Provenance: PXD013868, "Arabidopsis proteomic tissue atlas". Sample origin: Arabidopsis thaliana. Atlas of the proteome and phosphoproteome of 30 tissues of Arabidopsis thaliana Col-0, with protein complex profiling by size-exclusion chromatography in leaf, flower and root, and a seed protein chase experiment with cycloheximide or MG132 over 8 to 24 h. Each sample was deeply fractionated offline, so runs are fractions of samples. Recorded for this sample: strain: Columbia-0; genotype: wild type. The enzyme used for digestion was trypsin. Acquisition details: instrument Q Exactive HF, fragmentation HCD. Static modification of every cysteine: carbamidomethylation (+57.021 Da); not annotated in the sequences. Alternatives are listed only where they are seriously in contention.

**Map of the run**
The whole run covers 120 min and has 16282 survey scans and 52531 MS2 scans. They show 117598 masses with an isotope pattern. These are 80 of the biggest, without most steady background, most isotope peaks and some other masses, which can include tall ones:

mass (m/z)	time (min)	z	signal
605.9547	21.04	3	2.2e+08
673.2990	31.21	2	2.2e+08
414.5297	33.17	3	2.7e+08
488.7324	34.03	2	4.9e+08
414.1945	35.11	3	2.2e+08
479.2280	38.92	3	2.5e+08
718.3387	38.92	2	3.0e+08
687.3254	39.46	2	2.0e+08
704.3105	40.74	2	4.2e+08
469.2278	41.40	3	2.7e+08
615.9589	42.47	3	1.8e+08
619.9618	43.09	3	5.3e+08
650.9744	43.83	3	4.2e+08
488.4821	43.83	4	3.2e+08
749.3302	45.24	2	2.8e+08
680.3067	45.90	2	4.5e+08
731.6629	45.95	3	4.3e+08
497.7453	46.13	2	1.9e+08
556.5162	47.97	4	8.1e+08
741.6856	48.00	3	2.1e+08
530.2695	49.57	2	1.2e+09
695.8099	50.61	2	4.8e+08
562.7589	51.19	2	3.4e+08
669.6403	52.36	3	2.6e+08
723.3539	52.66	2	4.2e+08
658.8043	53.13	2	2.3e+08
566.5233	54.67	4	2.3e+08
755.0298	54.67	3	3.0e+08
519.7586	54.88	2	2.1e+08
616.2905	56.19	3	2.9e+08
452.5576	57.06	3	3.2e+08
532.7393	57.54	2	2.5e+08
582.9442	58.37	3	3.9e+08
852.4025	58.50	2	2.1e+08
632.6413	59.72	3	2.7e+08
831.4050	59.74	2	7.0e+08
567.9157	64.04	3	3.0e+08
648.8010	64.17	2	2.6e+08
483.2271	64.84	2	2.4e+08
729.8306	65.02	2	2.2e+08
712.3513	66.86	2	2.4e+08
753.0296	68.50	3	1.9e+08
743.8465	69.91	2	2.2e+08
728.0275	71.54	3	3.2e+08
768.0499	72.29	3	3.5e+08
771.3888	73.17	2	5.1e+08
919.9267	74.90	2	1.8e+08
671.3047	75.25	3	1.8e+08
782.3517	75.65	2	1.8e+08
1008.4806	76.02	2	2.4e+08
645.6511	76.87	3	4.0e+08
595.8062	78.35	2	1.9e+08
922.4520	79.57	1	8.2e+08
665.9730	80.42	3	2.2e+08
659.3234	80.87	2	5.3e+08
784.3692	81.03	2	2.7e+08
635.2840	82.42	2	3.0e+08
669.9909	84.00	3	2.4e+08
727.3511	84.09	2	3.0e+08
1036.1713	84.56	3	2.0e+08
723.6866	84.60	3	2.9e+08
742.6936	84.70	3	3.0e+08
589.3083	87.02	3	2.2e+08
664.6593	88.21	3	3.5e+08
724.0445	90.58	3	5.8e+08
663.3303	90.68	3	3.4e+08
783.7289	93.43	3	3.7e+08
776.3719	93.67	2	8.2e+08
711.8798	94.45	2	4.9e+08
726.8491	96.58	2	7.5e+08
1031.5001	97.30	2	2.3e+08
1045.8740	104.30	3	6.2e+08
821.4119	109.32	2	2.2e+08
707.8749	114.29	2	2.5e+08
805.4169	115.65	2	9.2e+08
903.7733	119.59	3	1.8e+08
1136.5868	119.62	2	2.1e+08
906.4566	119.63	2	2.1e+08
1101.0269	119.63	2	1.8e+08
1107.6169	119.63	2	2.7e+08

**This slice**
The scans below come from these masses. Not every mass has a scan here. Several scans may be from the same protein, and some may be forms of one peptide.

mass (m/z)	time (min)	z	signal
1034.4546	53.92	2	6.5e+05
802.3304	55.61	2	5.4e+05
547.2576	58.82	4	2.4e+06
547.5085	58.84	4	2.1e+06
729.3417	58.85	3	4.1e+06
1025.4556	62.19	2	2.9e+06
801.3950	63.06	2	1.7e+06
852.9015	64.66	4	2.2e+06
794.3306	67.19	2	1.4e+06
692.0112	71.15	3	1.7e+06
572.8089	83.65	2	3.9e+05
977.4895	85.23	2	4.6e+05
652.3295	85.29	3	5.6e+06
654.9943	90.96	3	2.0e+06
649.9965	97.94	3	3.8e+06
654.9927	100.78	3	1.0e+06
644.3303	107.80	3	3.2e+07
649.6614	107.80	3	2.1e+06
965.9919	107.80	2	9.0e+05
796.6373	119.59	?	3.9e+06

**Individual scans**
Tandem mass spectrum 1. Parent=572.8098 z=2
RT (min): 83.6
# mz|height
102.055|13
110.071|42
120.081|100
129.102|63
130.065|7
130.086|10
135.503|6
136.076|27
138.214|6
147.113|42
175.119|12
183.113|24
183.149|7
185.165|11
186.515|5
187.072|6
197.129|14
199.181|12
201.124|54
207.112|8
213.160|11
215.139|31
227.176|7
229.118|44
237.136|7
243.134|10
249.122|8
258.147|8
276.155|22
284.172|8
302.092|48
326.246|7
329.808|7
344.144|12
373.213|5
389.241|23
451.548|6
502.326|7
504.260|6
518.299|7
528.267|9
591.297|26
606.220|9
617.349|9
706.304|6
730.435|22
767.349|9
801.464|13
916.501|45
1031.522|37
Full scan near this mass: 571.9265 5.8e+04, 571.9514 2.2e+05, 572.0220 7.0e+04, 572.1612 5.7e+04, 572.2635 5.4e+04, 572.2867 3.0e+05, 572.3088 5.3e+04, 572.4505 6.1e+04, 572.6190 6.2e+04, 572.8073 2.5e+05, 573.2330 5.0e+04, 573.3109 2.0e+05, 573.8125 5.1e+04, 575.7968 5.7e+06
Possible identities:
* LDDALDLIEK (firm)
Protein: Pentatricopeptide repeat-containing protein At3g28660 (PCMP-E80, Q9LJI9)
Matched peaks: y1 (147.113) | y2 (276.155) | y3 (389.241) | y4 (502.326) | y5 (617.349) | y6 (730.435) | y7 (801.464) | y8 (916.501) | y9 (1031.522) | b2 (229.118) | b3 (344.144) | b5 (528.267) | y1-H2O (129.102) | y1-NH3 (130.086) | y2-H2O (258.147) | a2 (201.124) | imm(E) (102.055)

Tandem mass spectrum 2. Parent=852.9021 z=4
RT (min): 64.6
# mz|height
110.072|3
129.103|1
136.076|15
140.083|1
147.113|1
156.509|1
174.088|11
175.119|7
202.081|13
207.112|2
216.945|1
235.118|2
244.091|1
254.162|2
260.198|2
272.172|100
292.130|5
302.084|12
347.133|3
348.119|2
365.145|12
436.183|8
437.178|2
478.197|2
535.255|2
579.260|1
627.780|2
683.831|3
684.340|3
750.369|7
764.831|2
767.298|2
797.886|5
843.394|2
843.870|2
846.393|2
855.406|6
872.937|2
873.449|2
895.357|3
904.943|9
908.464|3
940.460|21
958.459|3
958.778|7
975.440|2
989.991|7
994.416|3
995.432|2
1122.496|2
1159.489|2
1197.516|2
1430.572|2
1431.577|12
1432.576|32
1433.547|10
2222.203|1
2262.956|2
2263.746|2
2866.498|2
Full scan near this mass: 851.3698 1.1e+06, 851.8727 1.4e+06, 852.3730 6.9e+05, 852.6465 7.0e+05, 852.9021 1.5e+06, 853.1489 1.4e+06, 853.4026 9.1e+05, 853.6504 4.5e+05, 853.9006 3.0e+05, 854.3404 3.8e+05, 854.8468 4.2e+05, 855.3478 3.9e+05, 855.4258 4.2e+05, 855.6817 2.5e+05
Possible identities:
* NSYAVPHNESSDQVAVDIDYHHNM(ox)LASHLK via the M+1 peak (good)
Protein: Eukaryotic translation initiation factor 3 subunit F (TIF3F1, O04202)
Matched peaks: y1 (147.113) | y2 (260.198) | y11++ (683.831) | y13++ (797.886) | y14++ (855.406) | y15++ (904.943) | y16++ (940.460) | y17++ (989.991) | y25+++ (958.459) | b2 (202.081) | b3 (365.145) | b4 (436.183) | b5 (535.255) | b14++ (764.831) | b26+++ (975.440) | y1-H2O (129.103) | y14-H2O++ (846.393) | y15-CH4SO++ (872.937) | y16-CH4SO++ (908.464) | b3-H2O (347.133) | b3-NH3 (348.119) | b9-NH3 (995.432) | a2 (174.088) | imm(H) (110.072) | imm(Y) (136.076)

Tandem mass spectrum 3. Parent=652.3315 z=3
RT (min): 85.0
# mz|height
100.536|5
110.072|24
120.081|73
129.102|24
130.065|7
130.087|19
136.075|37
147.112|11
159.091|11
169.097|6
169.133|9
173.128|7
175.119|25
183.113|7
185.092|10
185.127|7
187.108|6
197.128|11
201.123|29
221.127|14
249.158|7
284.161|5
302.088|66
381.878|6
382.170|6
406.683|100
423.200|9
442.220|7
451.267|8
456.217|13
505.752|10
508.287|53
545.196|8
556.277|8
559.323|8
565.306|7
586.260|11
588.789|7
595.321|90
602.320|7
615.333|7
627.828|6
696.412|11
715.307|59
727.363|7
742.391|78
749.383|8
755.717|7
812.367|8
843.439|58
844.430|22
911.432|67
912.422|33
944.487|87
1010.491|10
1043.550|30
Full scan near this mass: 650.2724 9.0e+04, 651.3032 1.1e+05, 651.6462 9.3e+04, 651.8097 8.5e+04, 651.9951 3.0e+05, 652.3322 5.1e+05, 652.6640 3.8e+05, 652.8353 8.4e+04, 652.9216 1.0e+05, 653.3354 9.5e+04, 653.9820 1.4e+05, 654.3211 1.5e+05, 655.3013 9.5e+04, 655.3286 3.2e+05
Possible identities:
* IGHDYEPVVTTFSGLYR via the M+1 peak (firm)
Protein: Indole-3-acetic acid-amido synthetase GH3.15 (GH3.15, Q8GZ29)
Matched peaks: y1 (175.119) | y3 (451.267) | y4 (508.287) | y5 (595.321) | y6 (742.391) | y7 (843.439) | y8 (944.487) | y9 (1043.550) | b4 (423.200) | b5 (586.260) | b6 (715.307) | b7 (812.367) | b7++ (406.683) | b8 (911.432) | b8++ (456.217) | b9 (1010.491) | b9++ (505.752) | b10++ (556.277) | PV-CO internal (169.133) | VT-CO internal (173.128) | VT-H2O internal (183.113) | PV internal (197.128) | VT internal (201.123) | HDYE internal (545.196) | imm(H) (110.072) | imm(F) (120.081) | imm(Y) (136.075)

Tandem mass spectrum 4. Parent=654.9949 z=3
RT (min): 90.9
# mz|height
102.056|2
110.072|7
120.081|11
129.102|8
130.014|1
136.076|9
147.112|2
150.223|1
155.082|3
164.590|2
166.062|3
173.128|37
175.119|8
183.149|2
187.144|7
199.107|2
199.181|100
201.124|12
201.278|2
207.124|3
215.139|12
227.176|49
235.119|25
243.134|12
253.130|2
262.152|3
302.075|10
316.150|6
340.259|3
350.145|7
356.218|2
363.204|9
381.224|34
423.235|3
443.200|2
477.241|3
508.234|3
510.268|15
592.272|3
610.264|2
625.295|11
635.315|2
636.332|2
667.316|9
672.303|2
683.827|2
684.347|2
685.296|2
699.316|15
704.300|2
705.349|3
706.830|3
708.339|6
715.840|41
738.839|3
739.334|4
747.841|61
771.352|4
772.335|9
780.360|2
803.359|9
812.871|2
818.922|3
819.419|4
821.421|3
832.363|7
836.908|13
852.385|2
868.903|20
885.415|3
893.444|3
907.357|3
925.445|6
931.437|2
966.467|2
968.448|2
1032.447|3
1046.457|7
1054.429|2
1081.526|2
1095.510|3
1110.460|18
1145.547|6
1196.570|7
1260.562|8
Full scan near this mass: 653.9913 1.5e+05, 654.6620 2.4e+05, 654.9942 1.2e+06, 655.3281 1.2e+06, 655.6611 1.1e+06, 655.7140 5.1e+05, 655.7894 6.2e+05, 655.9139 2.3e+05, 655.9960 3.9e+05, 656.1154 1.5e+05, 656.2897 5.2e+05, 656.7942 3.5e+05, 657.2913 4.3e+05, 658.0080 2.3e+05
Possible identities:
* LLLEPHDLM(ox)LM(ox)DFTSR (firm)
Protein: Indole-3-acetic acid-amido synthetase GH3.15 (GH3.15, Q8GZ29)
Matched peaks: y1 (175.119) | y2 (262.152) | y3 (363.204) | y4 (510.268) | y5 (625.295) | y6 (772.335) | y7 (885.415) | y8 (1032.447) | y9 (1145.547) | y10 (1260.562) | y11++ (699.316) | y12++ (747.841) | y14++ (868.903) | y15++ (925.445) | b2 (227.176) | b3 (340.259) | y7-CH4SO (821.421) | y8-CH4SO (968.448) | y10-CH4SO (1196.570) | y11-CH4SO++ (667.316) | y12-CH4SO++ (715.840) | y12-H2O++ (738.839) | y12-NH3++ (739.334) | y13-H2O++ (803.359) | y14-CH4SO++ (836.908) | y15-CH4SO++ (893.444) | a2 (199.181) | PH-CO internal (207.124) | LE-CO internal (215.139) | PH internal (235.119) | LE internal (243.134) | PHD internal (350.145) | LLE internal (356.218) | PHDLM(ox) internal (610.264) | imm(E) (102.056) | imm(H) (110.072) | imm(F) (120.081)

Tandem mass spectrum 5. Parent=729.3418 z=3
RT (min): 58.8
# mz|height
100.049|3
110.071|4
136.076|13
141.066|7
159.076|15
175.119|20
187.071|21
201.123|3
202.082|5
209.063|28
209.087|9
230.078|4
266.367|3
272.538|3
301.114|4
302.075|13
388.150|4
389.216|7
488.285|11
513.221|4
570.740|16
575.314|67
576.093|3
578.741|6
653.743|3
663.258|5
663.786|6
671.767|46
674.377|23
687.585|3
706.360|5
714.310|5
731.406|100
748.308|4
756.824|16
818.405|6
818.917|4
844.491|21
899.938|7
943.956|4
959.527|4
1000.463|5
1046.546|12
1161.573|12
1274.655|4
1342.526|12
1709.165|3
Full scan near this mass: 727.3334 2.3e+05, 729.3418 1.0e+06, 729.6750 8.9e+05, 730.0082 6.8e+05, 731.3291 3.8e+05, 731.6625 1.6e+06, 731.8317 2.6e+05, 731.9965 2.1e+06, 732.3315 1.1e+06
Possible identities:
* GENSYSHHLDSDIGVSVVDR (firm)
Protein: hypothetical protein (AT9943_LOCUS707, A0A7G2DPC3)
Matched peaks: y1 (175.119) | y3 (389.216) | y4 (488.285) | y5 (575.314) | y6 (674.377) | y7 (731.406) | y8 (844.491) | y9 (959.527) | y10 (1046.546) | y11 (1161.573) | y12 (1274.655) | y13++ (706.360) | y15++ (818.405) | y16++ (899.938) | y18++ (1000.463) | b2 (187.071) | b3 (301.114) | b4 (388.150) | b9++ (513.221) | b10++ (570.740) | b12 (1342.526) | b12++ (671.767) | b14++ (756.824) | b12-NH3++ (663.258) | b14-NH3++ (748.308) | a2 (159.076) | NS internal (202.082) | imm(H) (110.071) | imm(Y) (136.076)

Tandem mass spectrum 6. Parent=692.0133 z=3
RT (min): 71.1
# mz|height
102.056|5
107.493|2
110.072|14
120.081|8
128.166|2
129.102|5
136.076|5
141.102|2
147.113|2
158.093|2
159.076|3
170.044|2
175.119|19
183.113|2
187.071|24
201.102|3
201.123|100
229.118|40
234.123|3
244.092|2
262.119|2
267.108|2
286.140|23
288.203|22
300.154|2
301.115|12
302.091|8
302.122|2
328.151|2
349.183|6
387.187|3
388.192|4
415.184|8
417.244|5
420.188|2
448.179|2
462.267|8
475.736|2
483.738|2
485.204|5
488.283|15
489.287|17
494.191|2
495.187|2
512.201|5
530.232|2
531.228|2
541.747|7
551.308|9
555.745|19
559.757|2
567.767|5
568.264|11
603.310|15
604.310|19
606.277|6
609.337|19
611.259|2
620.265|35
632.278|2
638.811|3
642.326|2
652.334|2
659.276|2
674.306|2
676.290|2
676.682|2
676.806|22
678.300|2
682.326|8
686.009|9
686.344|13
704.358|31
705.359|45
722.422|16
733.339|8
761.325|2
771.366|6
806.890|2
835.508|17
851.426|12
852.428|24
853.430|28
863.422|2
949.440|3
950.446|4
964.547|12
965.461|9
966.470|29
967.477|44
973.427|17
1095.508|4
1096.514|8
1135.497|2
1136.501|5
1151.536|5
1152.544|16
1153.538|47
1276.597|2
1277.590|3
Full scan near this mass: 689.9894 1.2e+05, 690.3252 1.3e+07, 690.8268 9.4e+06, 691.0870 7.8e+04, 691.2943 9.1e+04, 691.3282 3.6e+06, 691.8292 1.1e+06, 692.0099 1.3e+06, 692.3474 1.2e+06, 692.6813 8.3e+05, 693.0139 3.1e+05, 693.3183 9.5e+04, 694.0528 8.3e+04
Possible identities:
* REELNESDHELLFISSR (firm)
Protein: Ubiquitin carboxyl-terminal hydrolase-related protein (At3g47910, F4JCR3)
Matched peaks: y1 (175.119) | y3 (349.183) | y4 (462.267) | y5 (609.337) | y6 (722.422) | y7 (835.508) | y8 (964.547) | y9++ (551.308) | y11++ (652.334) | b5 (642.326) | b6 (771.366) | b8 (973.427) | b9++ (555.745) | b10++ (620.265) | b11++ (676.806) | b12++ (733.339) | b13++ (806.890) | b14++ (863.422) | b16++ (950.446) | y1-NH3 (158.093) | b10-H2O++ (611.259) | precursor-H2O+++ (686.009) | precursor-NH3+++ (686.344) | imm(E) (102.056) | imm(H) (110.072) | imm(F) (120.081)

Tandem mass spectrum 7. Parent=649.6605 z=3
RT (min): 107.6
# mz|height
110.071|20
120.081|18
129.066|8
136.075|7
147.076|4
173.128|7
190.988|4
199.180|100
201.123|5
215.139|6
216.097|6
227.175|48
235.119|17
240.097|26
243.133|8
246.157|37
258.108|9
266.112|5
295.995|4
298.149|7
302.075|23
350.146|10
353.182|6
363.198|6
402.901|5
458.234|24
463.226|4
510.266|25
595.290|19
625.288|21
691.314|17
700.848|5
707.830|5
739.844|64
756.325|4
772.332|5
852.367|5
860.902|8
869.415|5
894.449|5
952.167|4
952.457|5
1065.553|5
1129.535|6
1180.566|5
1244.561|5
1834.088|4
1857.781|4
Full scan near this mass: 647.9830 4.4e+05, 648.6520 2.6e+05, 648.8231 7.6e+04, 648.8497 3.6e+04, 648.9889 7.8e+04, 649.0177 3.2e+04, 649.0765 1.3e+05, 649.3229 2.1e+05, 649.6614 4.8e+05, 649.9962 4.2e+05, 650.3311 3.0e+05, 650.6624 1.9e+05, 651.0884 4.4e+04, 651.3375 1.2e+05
Against scan 4, the neutral mass is about 16.00 Da lighter. Recurring here: scan 4's b2, y3, y4 and y5. Shifted by that mass, divided by the ion's charge: that scan's y6 to 756.325, y7 to 869.415, y9 to 1129.535, y10 to 1244.561, y11++ to 691.314.
Possible identities:
* LLLEPHDLM(ox)LMDFTSR (good)
Protein: Indole-3-acetic acid-amido synthetase GH3.15 (GH3.15, Q8GZ29)
Matched peaks: y3 (363.198) | y4 (510.266) | y5 (625.288) | y6 (756.325) | y7 (869.415) | y9 (1129.535) | y10 (1244.561) | y11++ (691.314) | y12++ (739.844) | y14++ (860.902) | b2 (227.175) | y8-CH4SO (952.457) | y10-CH4SO (1180.566) | a2 (199.180) | LE-CO internal (215.139) | PH internal (235.119) | LE internal (243.133) | PHD internal (350.146) | PHDL internal (463.226) | imm(H) (110.071) | imm(F) (120.081)

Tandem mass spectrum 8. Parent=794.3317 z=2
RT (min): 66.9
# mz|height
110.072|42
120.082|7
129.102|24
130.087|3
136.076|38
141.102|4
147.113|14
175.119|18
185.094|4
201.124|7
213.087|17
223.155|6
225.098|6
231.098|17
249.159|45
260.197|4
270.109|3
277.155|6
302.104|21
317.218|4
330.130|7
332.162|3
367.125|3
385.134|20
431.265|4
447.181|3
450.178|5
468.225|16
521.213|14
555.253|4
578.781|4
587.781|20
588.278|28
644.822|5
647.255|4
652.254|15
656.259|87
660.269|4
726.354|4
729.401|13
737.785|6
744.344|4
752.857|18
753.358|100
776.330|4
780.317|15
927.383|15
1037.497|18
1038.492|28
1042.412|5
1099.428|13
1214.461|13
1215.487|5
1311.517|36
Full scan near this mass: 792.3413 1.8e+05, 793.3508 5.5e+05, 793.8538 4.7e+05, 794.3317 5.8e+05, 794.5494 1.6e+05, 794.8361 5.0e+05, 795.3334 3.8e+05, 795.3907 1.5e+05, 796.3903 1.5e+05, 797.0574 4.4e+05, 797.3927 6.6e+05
Possible identities:
* LYPDGDFQMACDR (firm)
Protein: Glycosyltransferase (At4g19970, O49424)
Matched peaks: y1 (175.119) | y3 (450.178) | y4 (521.213) | y5 (652.254) | y6 (780.317) | y7 (927.383) | y8 (1042.412) | y9 (1099.428) | y10 (1214.461) | y11 (1311.517) | y11++ (656.259) | y12++ (737.785) | b2 (277.155) | y11-H2O++ (647.255) | a2 (249.159) | PD-CO internal (185.094) | PD internal (213.087) | PDG internal (270.109) | PDGD internal (385.134) | imm(F) (120.082) | imm(Y) (136.076)

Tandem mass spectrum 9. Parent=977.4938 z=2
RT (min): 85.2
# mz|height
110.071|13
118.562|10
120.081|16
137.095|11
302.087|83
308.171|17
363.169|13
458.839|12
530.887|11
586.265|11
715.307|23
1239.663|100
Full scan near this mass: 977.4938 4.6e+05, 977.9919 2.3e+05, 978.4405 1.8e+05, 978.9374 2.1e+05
Possible identities:
* IGHDYEPVVTTFSGLYR (tentative)
Protein: Indole-3-acetic acid-amido synthetase GH3.15 (GH3.15, Q8GZ29), if the peptide is right
Matched peaks: y11 (1239.663) | b3 (308.171) | b5 (586.265) | b6 (715.307) | imm(H) (110.071) | imm(F) (120.081)

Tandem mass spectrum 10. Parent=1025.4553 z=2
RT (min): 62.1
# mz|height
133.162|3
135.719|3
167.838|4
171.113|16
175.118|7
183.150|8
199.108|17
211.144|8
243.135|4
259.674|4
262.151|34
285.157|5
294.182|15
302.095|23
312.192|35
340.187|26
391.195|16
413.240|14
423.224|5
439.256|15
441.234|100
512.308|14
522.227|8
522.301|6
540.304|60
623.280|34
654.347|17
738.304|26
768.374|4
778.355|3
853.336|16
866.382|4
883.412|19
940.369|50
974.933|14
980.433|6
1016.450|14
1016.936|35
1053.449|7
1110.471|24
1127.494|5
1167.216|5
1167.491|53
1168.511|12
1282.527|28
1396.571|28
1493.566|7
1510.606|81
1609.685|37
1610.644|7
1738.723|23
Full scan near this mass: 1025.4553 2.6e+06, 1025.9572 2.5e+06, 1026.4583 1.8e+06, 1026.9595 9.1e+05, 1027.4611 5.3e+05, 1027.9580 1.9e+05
Possible identities:
* TPLEVNNDGGLSDDTMESR (firm)
Protein: Ubiquitin carboxyl-terminal hydrolase-related protein (At3g47910, F4JCR3)
Matched peaks: y1 (175.118) | y2 (262.151) | y3 (391.195) | y4 (522.227) | y5 (623.280) | y6 (738.304) | y7 (853.336) | y8 (940.369) | y9 (1053.449) | y10 (1110.471) | y11 (1167.491) | y12 (1282.527) | y13 (1396.571) | y14 (1510.606) | y15 (1609.685) | y16 (1738.723) | y18++ (974.933) | b2 (199.108) | b3 (312.192) | b4 (441.234) | b5 (540.304) | b6 (654.347) | b8 (883.412) | y14-NH3 (1493.566) | b3-H2O (294.182) | b4-H2O (423.224) | b5-H2O (522.301) | b8-NH3 (866.382) | b10-NH3 (980.433) | a2 (171.113) | a4 (413.240) | a5 (512.308) | precursor-H2O++ (1016.450) | precursor-NH3++ (1016.936) | PL-CO internal (183.150) | PL internal (211.144) | LE internal (243.135) | PLE internal (340.187) | PLEV internal (439.256)

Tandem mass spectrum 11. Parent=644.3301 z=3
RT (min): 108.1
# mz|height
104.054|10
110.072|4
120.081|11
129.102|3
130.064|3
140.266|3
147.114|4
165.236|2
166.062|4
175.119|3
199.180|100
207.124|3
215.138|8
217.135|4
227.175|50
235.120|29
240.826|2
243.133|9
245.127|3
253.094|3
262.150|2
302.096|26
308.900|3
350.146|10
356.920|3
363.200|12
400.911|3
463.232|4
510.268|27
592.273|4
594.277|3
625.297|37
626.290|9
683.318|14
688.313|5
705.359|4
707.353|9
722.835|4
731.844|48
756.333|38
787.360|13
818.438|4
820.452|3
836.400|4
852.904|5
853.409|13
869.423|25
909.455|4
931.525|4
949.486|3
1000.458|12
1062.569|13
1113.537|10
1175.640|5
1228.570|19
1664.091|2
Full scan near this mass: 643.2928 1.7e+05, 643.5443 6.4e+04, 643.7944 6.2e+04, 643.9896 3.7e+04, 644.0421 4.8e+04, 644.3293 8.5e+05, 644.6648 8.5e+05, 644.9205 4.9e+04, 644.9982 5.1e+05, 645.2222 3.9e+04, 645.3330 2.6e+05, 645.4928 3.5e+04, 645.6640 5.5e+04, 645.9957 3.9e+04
Against scan 7, this peptide measures about 15.99 Da lighter. Recurring here: scan 7's b2, y3, y4, y5, y6 and y7. Shifted by that mass, divided by the ion's charge: that scan's y9 to 1113.537, y10 to 1228.570, y11++ to 683.318, y12++ to 731.844, y14++ to 852.904.
Possible identities:
* LLLEPHDLMLMDFTSR (firm)
Protein: Indole-3-acetic acid-amido synthetase GH3.15 (GH3.15, Q8GZ29)
Matched peaks: y1 (175.119) | y2 (262.150) | y3 (363.200) | y4 (510.268) | y5 (625.297) | y6 (756.333) | y7 (869.423) | y8 (1000.458) | y9 (1113.537) | y10 (1228.570) | y11++ (683.318) | y12++ (731.844) | y14++ (852.904) | y15++ (909.455) | b2 (227.175) | b7 (818.438) | b8 (931.525) | b9 (1062.569) | b10 (1175.640) | y2-NH3 (245.127) | y12-H2O++ (722.835) | y13-H2O++ (787.360) | a2 (199.180) | PH-CO internal (207.124) | LE-CO internal (215.138) | PH internal (235.120) | LE internal (243.133) | HD internal (253.094) | PHD internal (350.146) | PHDL internal (463.232) | PHDLML internal (707.353) | imm(M) (104.054) | imm(H) (110.072) | imm(F) (120.081)

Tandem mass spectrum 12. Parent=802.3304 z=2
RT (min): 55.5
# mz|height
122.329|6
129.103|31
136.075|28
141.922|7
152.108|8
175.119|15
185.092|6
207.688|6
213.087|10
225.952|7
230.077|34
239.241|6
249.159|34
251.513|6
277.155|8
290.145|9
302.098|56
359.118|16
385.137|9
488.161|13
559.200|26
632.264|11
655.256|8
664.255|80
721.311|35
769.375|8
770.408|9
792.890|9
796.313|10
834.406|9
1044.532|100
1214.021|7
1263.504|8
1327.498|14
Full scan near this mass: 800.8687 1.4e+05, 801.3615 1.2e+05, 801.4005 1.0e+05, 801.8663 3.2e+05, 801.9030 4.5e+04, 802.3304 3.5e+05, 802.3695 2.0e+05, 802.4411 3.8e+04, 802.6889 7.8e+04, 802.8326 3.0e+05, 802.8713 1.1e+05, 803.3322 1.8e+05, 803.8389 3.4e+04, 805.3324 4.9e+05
Compared with scan 8, the neutral mass is about 16.00 Da heavier. Recurring here: scan 8's b2 and y1. Moved by the same mass, divided by the ion's charge: scan 8's y6 to 796.313, y11 to 1327.498, y11++ to 664.255.
Possible identities:
* LYPDGDFQM(ox)ACDR (good)
Protein: Glycosyltransferase (At4g19970, O49424)
Matched peaks: y1 (175.119) | y2 (290.145) | y6 (796.313) | y11 (1327.498) | y11++ (664.255) | b2 (277.155) | y11-CH4SO (1263.504) | y11-H2O++ (655.256) | a2 (249.159) | PDGD internal (385.137) | imm(Y) (136.075)
Probable second peptide in the scan: NDEEAPLISASGEDR/2 at m/z 801.87, with b2 (230.077) | b3 (359.118) | b4 (488.161) | b5 (559.200) | y7 (721.311) | y10 (1044.532)

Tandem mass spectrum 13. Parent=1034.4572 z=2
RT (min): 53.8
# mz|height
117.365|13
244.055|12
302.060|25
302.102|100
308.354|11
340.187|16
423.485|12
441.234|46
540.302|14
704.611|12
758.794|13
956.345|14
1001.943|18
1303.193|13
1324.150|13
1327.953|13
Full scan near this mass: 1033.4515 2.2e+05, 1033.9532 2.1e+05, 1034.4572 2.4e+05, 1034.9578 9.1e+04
Possible identities:
* TPLEVNNDGGLSDDTM(ox)ESR via the M+2 peak (tentative)
Protein: Ubiquitin carboxyl-terminal hydrolase-related protein (At3g47910, F4JCR3), if the peptide is right
Matched peaks: y8 (956.345) | b4 (441.234) | b5 (540.302) | PLE internal (340.187)

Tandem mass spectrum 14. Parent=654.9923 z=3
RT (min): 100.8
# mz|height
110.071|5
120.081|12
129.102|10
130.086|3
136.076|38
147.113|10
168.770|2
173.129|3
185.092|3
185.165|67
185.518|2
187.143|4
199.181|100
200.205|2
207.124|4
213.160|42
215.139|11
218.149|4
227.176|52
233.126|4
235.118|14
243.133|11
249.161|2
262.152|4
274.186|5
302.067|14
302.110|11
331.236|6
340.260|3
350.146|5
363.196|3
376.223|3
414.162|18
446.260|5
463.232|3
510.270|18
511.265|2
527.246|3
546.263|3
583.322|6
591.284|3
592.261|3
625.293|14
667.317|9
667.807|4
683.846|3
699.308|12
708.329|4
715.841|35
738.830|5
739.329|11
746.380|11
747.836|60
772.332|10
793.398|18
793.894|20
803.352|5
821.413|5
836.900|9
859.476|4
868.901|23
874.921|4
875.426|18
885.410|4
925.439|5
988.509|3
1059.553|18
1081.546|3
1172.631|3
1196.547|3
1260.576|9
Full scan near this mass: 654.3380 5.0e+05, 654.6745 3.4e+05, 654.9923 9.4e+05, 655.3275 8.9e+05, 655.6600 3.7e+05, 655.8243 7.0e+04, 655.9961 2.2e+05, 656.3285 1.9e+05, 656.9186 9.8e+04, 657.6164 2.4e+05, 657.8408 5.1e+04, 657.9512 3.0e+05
The same precursor as scan 4, but 10 min later. Recurring here: scan 4's y5, y6, y7, y10, y11++, y12++, y14++ and y15++.
Possible identities:
* LLLEPHDLM(ox)LM(ox)DFTSR (firm)
Protein: Indole-3-acetic acid-amido synthetase GH3.15 (GH3.15, Q8GZ29)
Matched peaks: y2 (262.152) | y3 (363.196) | y4 (510.270) | y5 (625.293) | y6 (772.332) | y7 (885.410) | y10 (1260.576) | y11++ (699.308) | y12++ (747.836) | y14++ (868.901) | y15++ (925.439) | b2 (227.176) | b3 (340.260) | y6-CH4SO (708.329) | y7-CH4SO (821.413) | y11-CH4SO++ (667.317) | y12-CH4SO++ (715.841) | y12-H2O++ (738.830) | y12-NH3++ (739.329) | y13-H2O++ (803.352) | y14-CH4SO++ (836.900) | a2 (199.181) | PH-CO internal (207.124) | LE-CO internal (215.139) | PH internal (235.118) | LE internal (243.133) | PHD internal (350.146) | PHDL internal (463.232) | imm(H) (110.071) | imm(F) (120.081)
Probable second peptide in the scan: VIYPSNDIAEIYHDLAK/3 at m/z 654.34, with y1 (147.113) | b2 (213.160) | y2 (218.149) | y3 (331.236) | b3 (376.223) | y4 (446.260) | y5 (583.322) | y6 (746.380) | y8 (988.509) | y10 (1172.631)

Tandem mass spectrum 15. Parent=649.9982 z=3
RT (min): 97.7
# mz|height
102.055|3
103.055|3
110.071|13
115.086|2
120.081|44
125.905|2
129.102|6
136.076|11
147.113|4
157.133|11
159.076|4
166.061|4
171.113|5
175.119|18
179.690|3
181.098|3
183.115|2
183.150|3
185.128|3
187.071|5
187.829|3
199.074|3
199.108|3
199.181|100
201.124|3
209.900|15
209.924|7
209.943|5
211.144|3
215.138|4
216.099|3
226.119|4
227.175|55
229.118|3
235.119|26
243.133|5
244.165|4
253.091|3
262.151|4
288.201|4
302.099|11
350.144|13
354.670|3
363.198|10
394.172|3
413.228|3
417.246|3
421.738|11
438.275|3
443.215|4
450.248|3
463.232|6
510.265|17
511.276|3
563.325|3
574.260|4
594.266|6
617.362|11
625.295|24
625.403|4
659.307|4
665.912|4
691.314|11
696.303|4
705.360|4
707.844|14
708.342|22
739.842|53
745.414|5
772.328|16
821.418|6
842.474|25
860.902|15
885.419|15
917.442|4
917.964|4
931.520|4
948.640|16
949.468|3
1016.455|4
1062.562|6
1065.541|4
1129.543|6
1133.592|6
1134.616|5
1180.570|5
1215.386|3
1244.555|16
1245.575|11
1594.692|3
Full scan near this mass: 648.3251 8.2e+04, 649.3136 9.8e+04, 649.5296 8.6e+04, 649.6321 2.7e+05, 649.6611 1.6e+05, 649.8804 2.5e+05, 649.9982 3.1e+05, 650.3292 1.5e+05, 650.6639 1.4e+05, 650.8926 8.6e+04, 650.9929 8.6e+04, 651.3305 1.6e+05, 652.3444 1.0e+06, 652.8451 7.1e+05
Possible identities:
* LLLEPHDLMLM(ox)DFTSR via the M+1 peak (firm)
Protein: Indole-3-acetic acid-amido synthetase GH3.15 (GH3.15, Q8GZ29)
Matched peaks: y1 (175.119) | y2 (262.151) | y3 (363.198) | y4 (510.265) | y5 (625.295) | y6 (772.328) | y7 (885.419) | y7++ (443.215) | y8 (1016.455) | y9 (1129.543) | y10 (1244.555) | y11++ (691.314) | y12++ (739.842) | y14++ (860.902) | y15++ (917.442) | b2 (227.175) | b8 (931.520) | b9 (1062.562) | y7-CH4SO (821.418) | y9-CH4SO (1065.541) | y10-CH4SO (1180.570) | y12-CH4SO++ (707.844) | a2 (199.181) | DL-CO internal (201.124) | LE-CO internal (215.138) | DL internal (229.118) | PH internal (235.119) | LE internal (243.133) | HD internal (253.091) | PHD internal (350.144) | PHDL internal (463.232) | PHDLM internal (594.266) | imm(E) (102.055) | imm(H) (110.071) | imm(F) (120.081) | y12-CH4SO++ 13C (708.342)

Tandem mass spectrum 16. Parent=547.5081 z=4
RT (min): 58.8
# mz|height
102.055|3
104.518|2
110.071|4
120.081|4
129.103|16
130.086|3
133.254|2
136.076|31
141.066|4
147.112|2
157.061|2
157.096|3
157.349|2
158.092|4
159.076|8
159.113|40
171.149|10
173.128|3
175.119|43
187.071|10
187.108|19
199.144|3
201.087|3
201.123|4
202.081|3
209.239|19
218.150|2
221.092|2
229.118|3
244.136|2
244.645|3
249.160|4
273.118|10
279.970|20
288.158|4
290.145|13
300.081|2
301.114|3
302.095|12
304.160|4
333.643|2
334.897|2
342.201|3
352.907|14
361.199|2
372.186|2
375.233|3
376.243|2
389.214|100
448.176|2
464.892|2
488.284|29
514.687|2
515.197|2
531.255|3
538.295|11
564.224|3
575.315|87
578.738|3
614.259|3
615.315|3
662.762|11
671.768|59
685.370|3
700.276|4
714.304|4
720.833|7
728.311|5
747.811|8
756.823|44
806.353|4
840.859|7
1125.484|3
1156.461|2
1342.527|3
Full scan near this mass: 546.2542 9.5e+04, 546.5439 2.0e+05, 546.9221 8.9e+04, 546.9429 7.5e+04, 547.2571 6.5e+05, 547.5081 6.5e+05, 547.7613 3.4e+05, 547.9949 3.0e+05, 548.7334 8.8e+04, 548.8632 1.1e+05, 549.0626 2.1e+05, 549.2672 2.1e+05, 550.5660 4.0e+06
Possible identities:
* GENSYSHHLDSDIGVSVVDR via the M+1 peak (firm)
Protein: hypothetical protein (AT9943_LOCUS707, A0A7G2DPC3)
Matched peaks: y1 (175.119) | y2 (290.145) | y3 (389.214) | y4 (488.284) | y4++ (244.645) | y5 (575.315) | y5++ (288.158) | b2 (187.071) | b3 (301.114) | b11++ (614.259) | b12 (1342.527) | b12++ (671.768) | b12+++ (448.176) | b13++ (728.311) | b14++ (756.823) | b15++ (806.353) | y1-NH3 (158.092) | y3-NH3 (372.186) | b12-H2O++ (662.762) | b14-H2O++ (747.811) | b16-H2O++ (840.859) | a2 (159.076) | a3 (273.118) | GV-CO internal (129.103) | GV internal (157.096) | VS-CO internal (159.113) | VV-CO internal (171.149) | VS internal (187.108) | VV internal (199.144) | LD-CO internal (201.123) | NS internal (202.081) | LD internal (229.118) | imm(E) (102.055) | imm(H) (110.071) | imm(Y) (136.076)

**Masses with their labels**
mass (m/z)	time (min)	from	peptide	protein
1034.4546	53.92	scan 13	TPLEVNNDGGLSDDTM(ox)ESR via the M+2 peak (uncertain)	Ubiquitin carboxyl-terminal hydrolase-related protein (F4JCR3), if the peptide is right
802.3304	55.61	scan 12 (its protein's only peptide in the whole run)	LYPDGDFQM(ox)ACDR	Glycosyltransferase (O49424) (rests on one peptide)
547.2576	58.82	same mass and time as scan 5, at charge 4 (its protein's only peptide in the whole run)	GENSYSHHLDSDIGVSVVDR	hypothetical protein (A0A7G2DPC3) (rests on one peptide)
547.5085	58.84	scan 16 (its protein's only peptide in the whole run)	GENSYSHHLDSDIGVSVVDR via the M+1 peak	hypothetical protein (A0A7G2DPC3) (rests on one peptide)
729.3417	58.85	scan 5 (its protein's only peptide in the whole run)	GENSYSHHLDSDIGVSVVDR	hypothetical protein (A0A7G2DPC3) (rests on one peptide)
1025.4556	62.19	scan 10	TPLEVNNDGGLSDDTMESR	Ubiquitin carboxyl-terminal hydrolase-related protein (F4JCR3)
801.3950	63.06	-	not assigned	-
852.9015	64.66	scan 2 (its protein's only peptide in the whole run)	NSYAVPHNESSDQVAVDIDYHHNM(ox)LASHLK via the M+1 peak	TIF3F1 (rests on one peptide)
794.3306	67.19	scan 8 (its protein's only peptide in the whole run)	LYPDGDFQMACDR	Glycosyltransferase (O49424) (rests on one peptide)
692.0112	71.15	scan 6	REELNESDHELLFISSR	Ubiquitin carboxyl-terminal hydrolase-related protein (F4JCR3)
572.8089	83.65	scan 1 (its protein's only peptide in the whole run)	LDDALDLIEK	PCMP-E80 (rests on one peptide)
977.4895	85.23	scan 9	IGHDYEPVVTTFSGLYR (uncertain)	GH3.15, if the peptide is right
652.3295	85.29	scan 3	IGHDYEPVVTTFSGLYR via the M+1 peak	GH3.15
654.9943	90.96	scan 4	LLLEPHDLM(ox)LM(ox)DFTSR	GH3.15
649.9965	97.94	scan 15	LLLEPHDLMLM(ox)DFTSR via the M+1 peak	GH3.15
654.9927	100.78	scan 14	LLLEPHDLM(ox)LM(ox)DFTSR	GH3.15
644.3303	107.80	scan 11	LLLEPHDLMLMDFTSR	GH3.15
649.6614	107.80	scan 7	LLLEPHDLM(ox)LMDFTSR	GH3.15
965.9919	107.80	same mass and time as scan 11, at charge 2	LLLEPHDLMLMDFTSR	GH3.15
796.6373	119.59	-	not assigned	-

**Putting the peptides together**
- Scans 3, 4, 7, 11, 14 and 15: 2 peptides of Indole-3-acetic acid-amido synthetase GH3.15 (GH3.15, Q8GZ29). These scans cover residues 387-403 and 453-468 of its 595 residues. Scan 9 may belong here too.
- Scans 6 and 10: 2 peptides of Ubiquitin carboxyl-terminal hydrolase-related protein (At3g47910, F4JCR3). These scans cover residues 775-791 and 1247-1265 of its 1607 residues. Scan 13 may belong here too.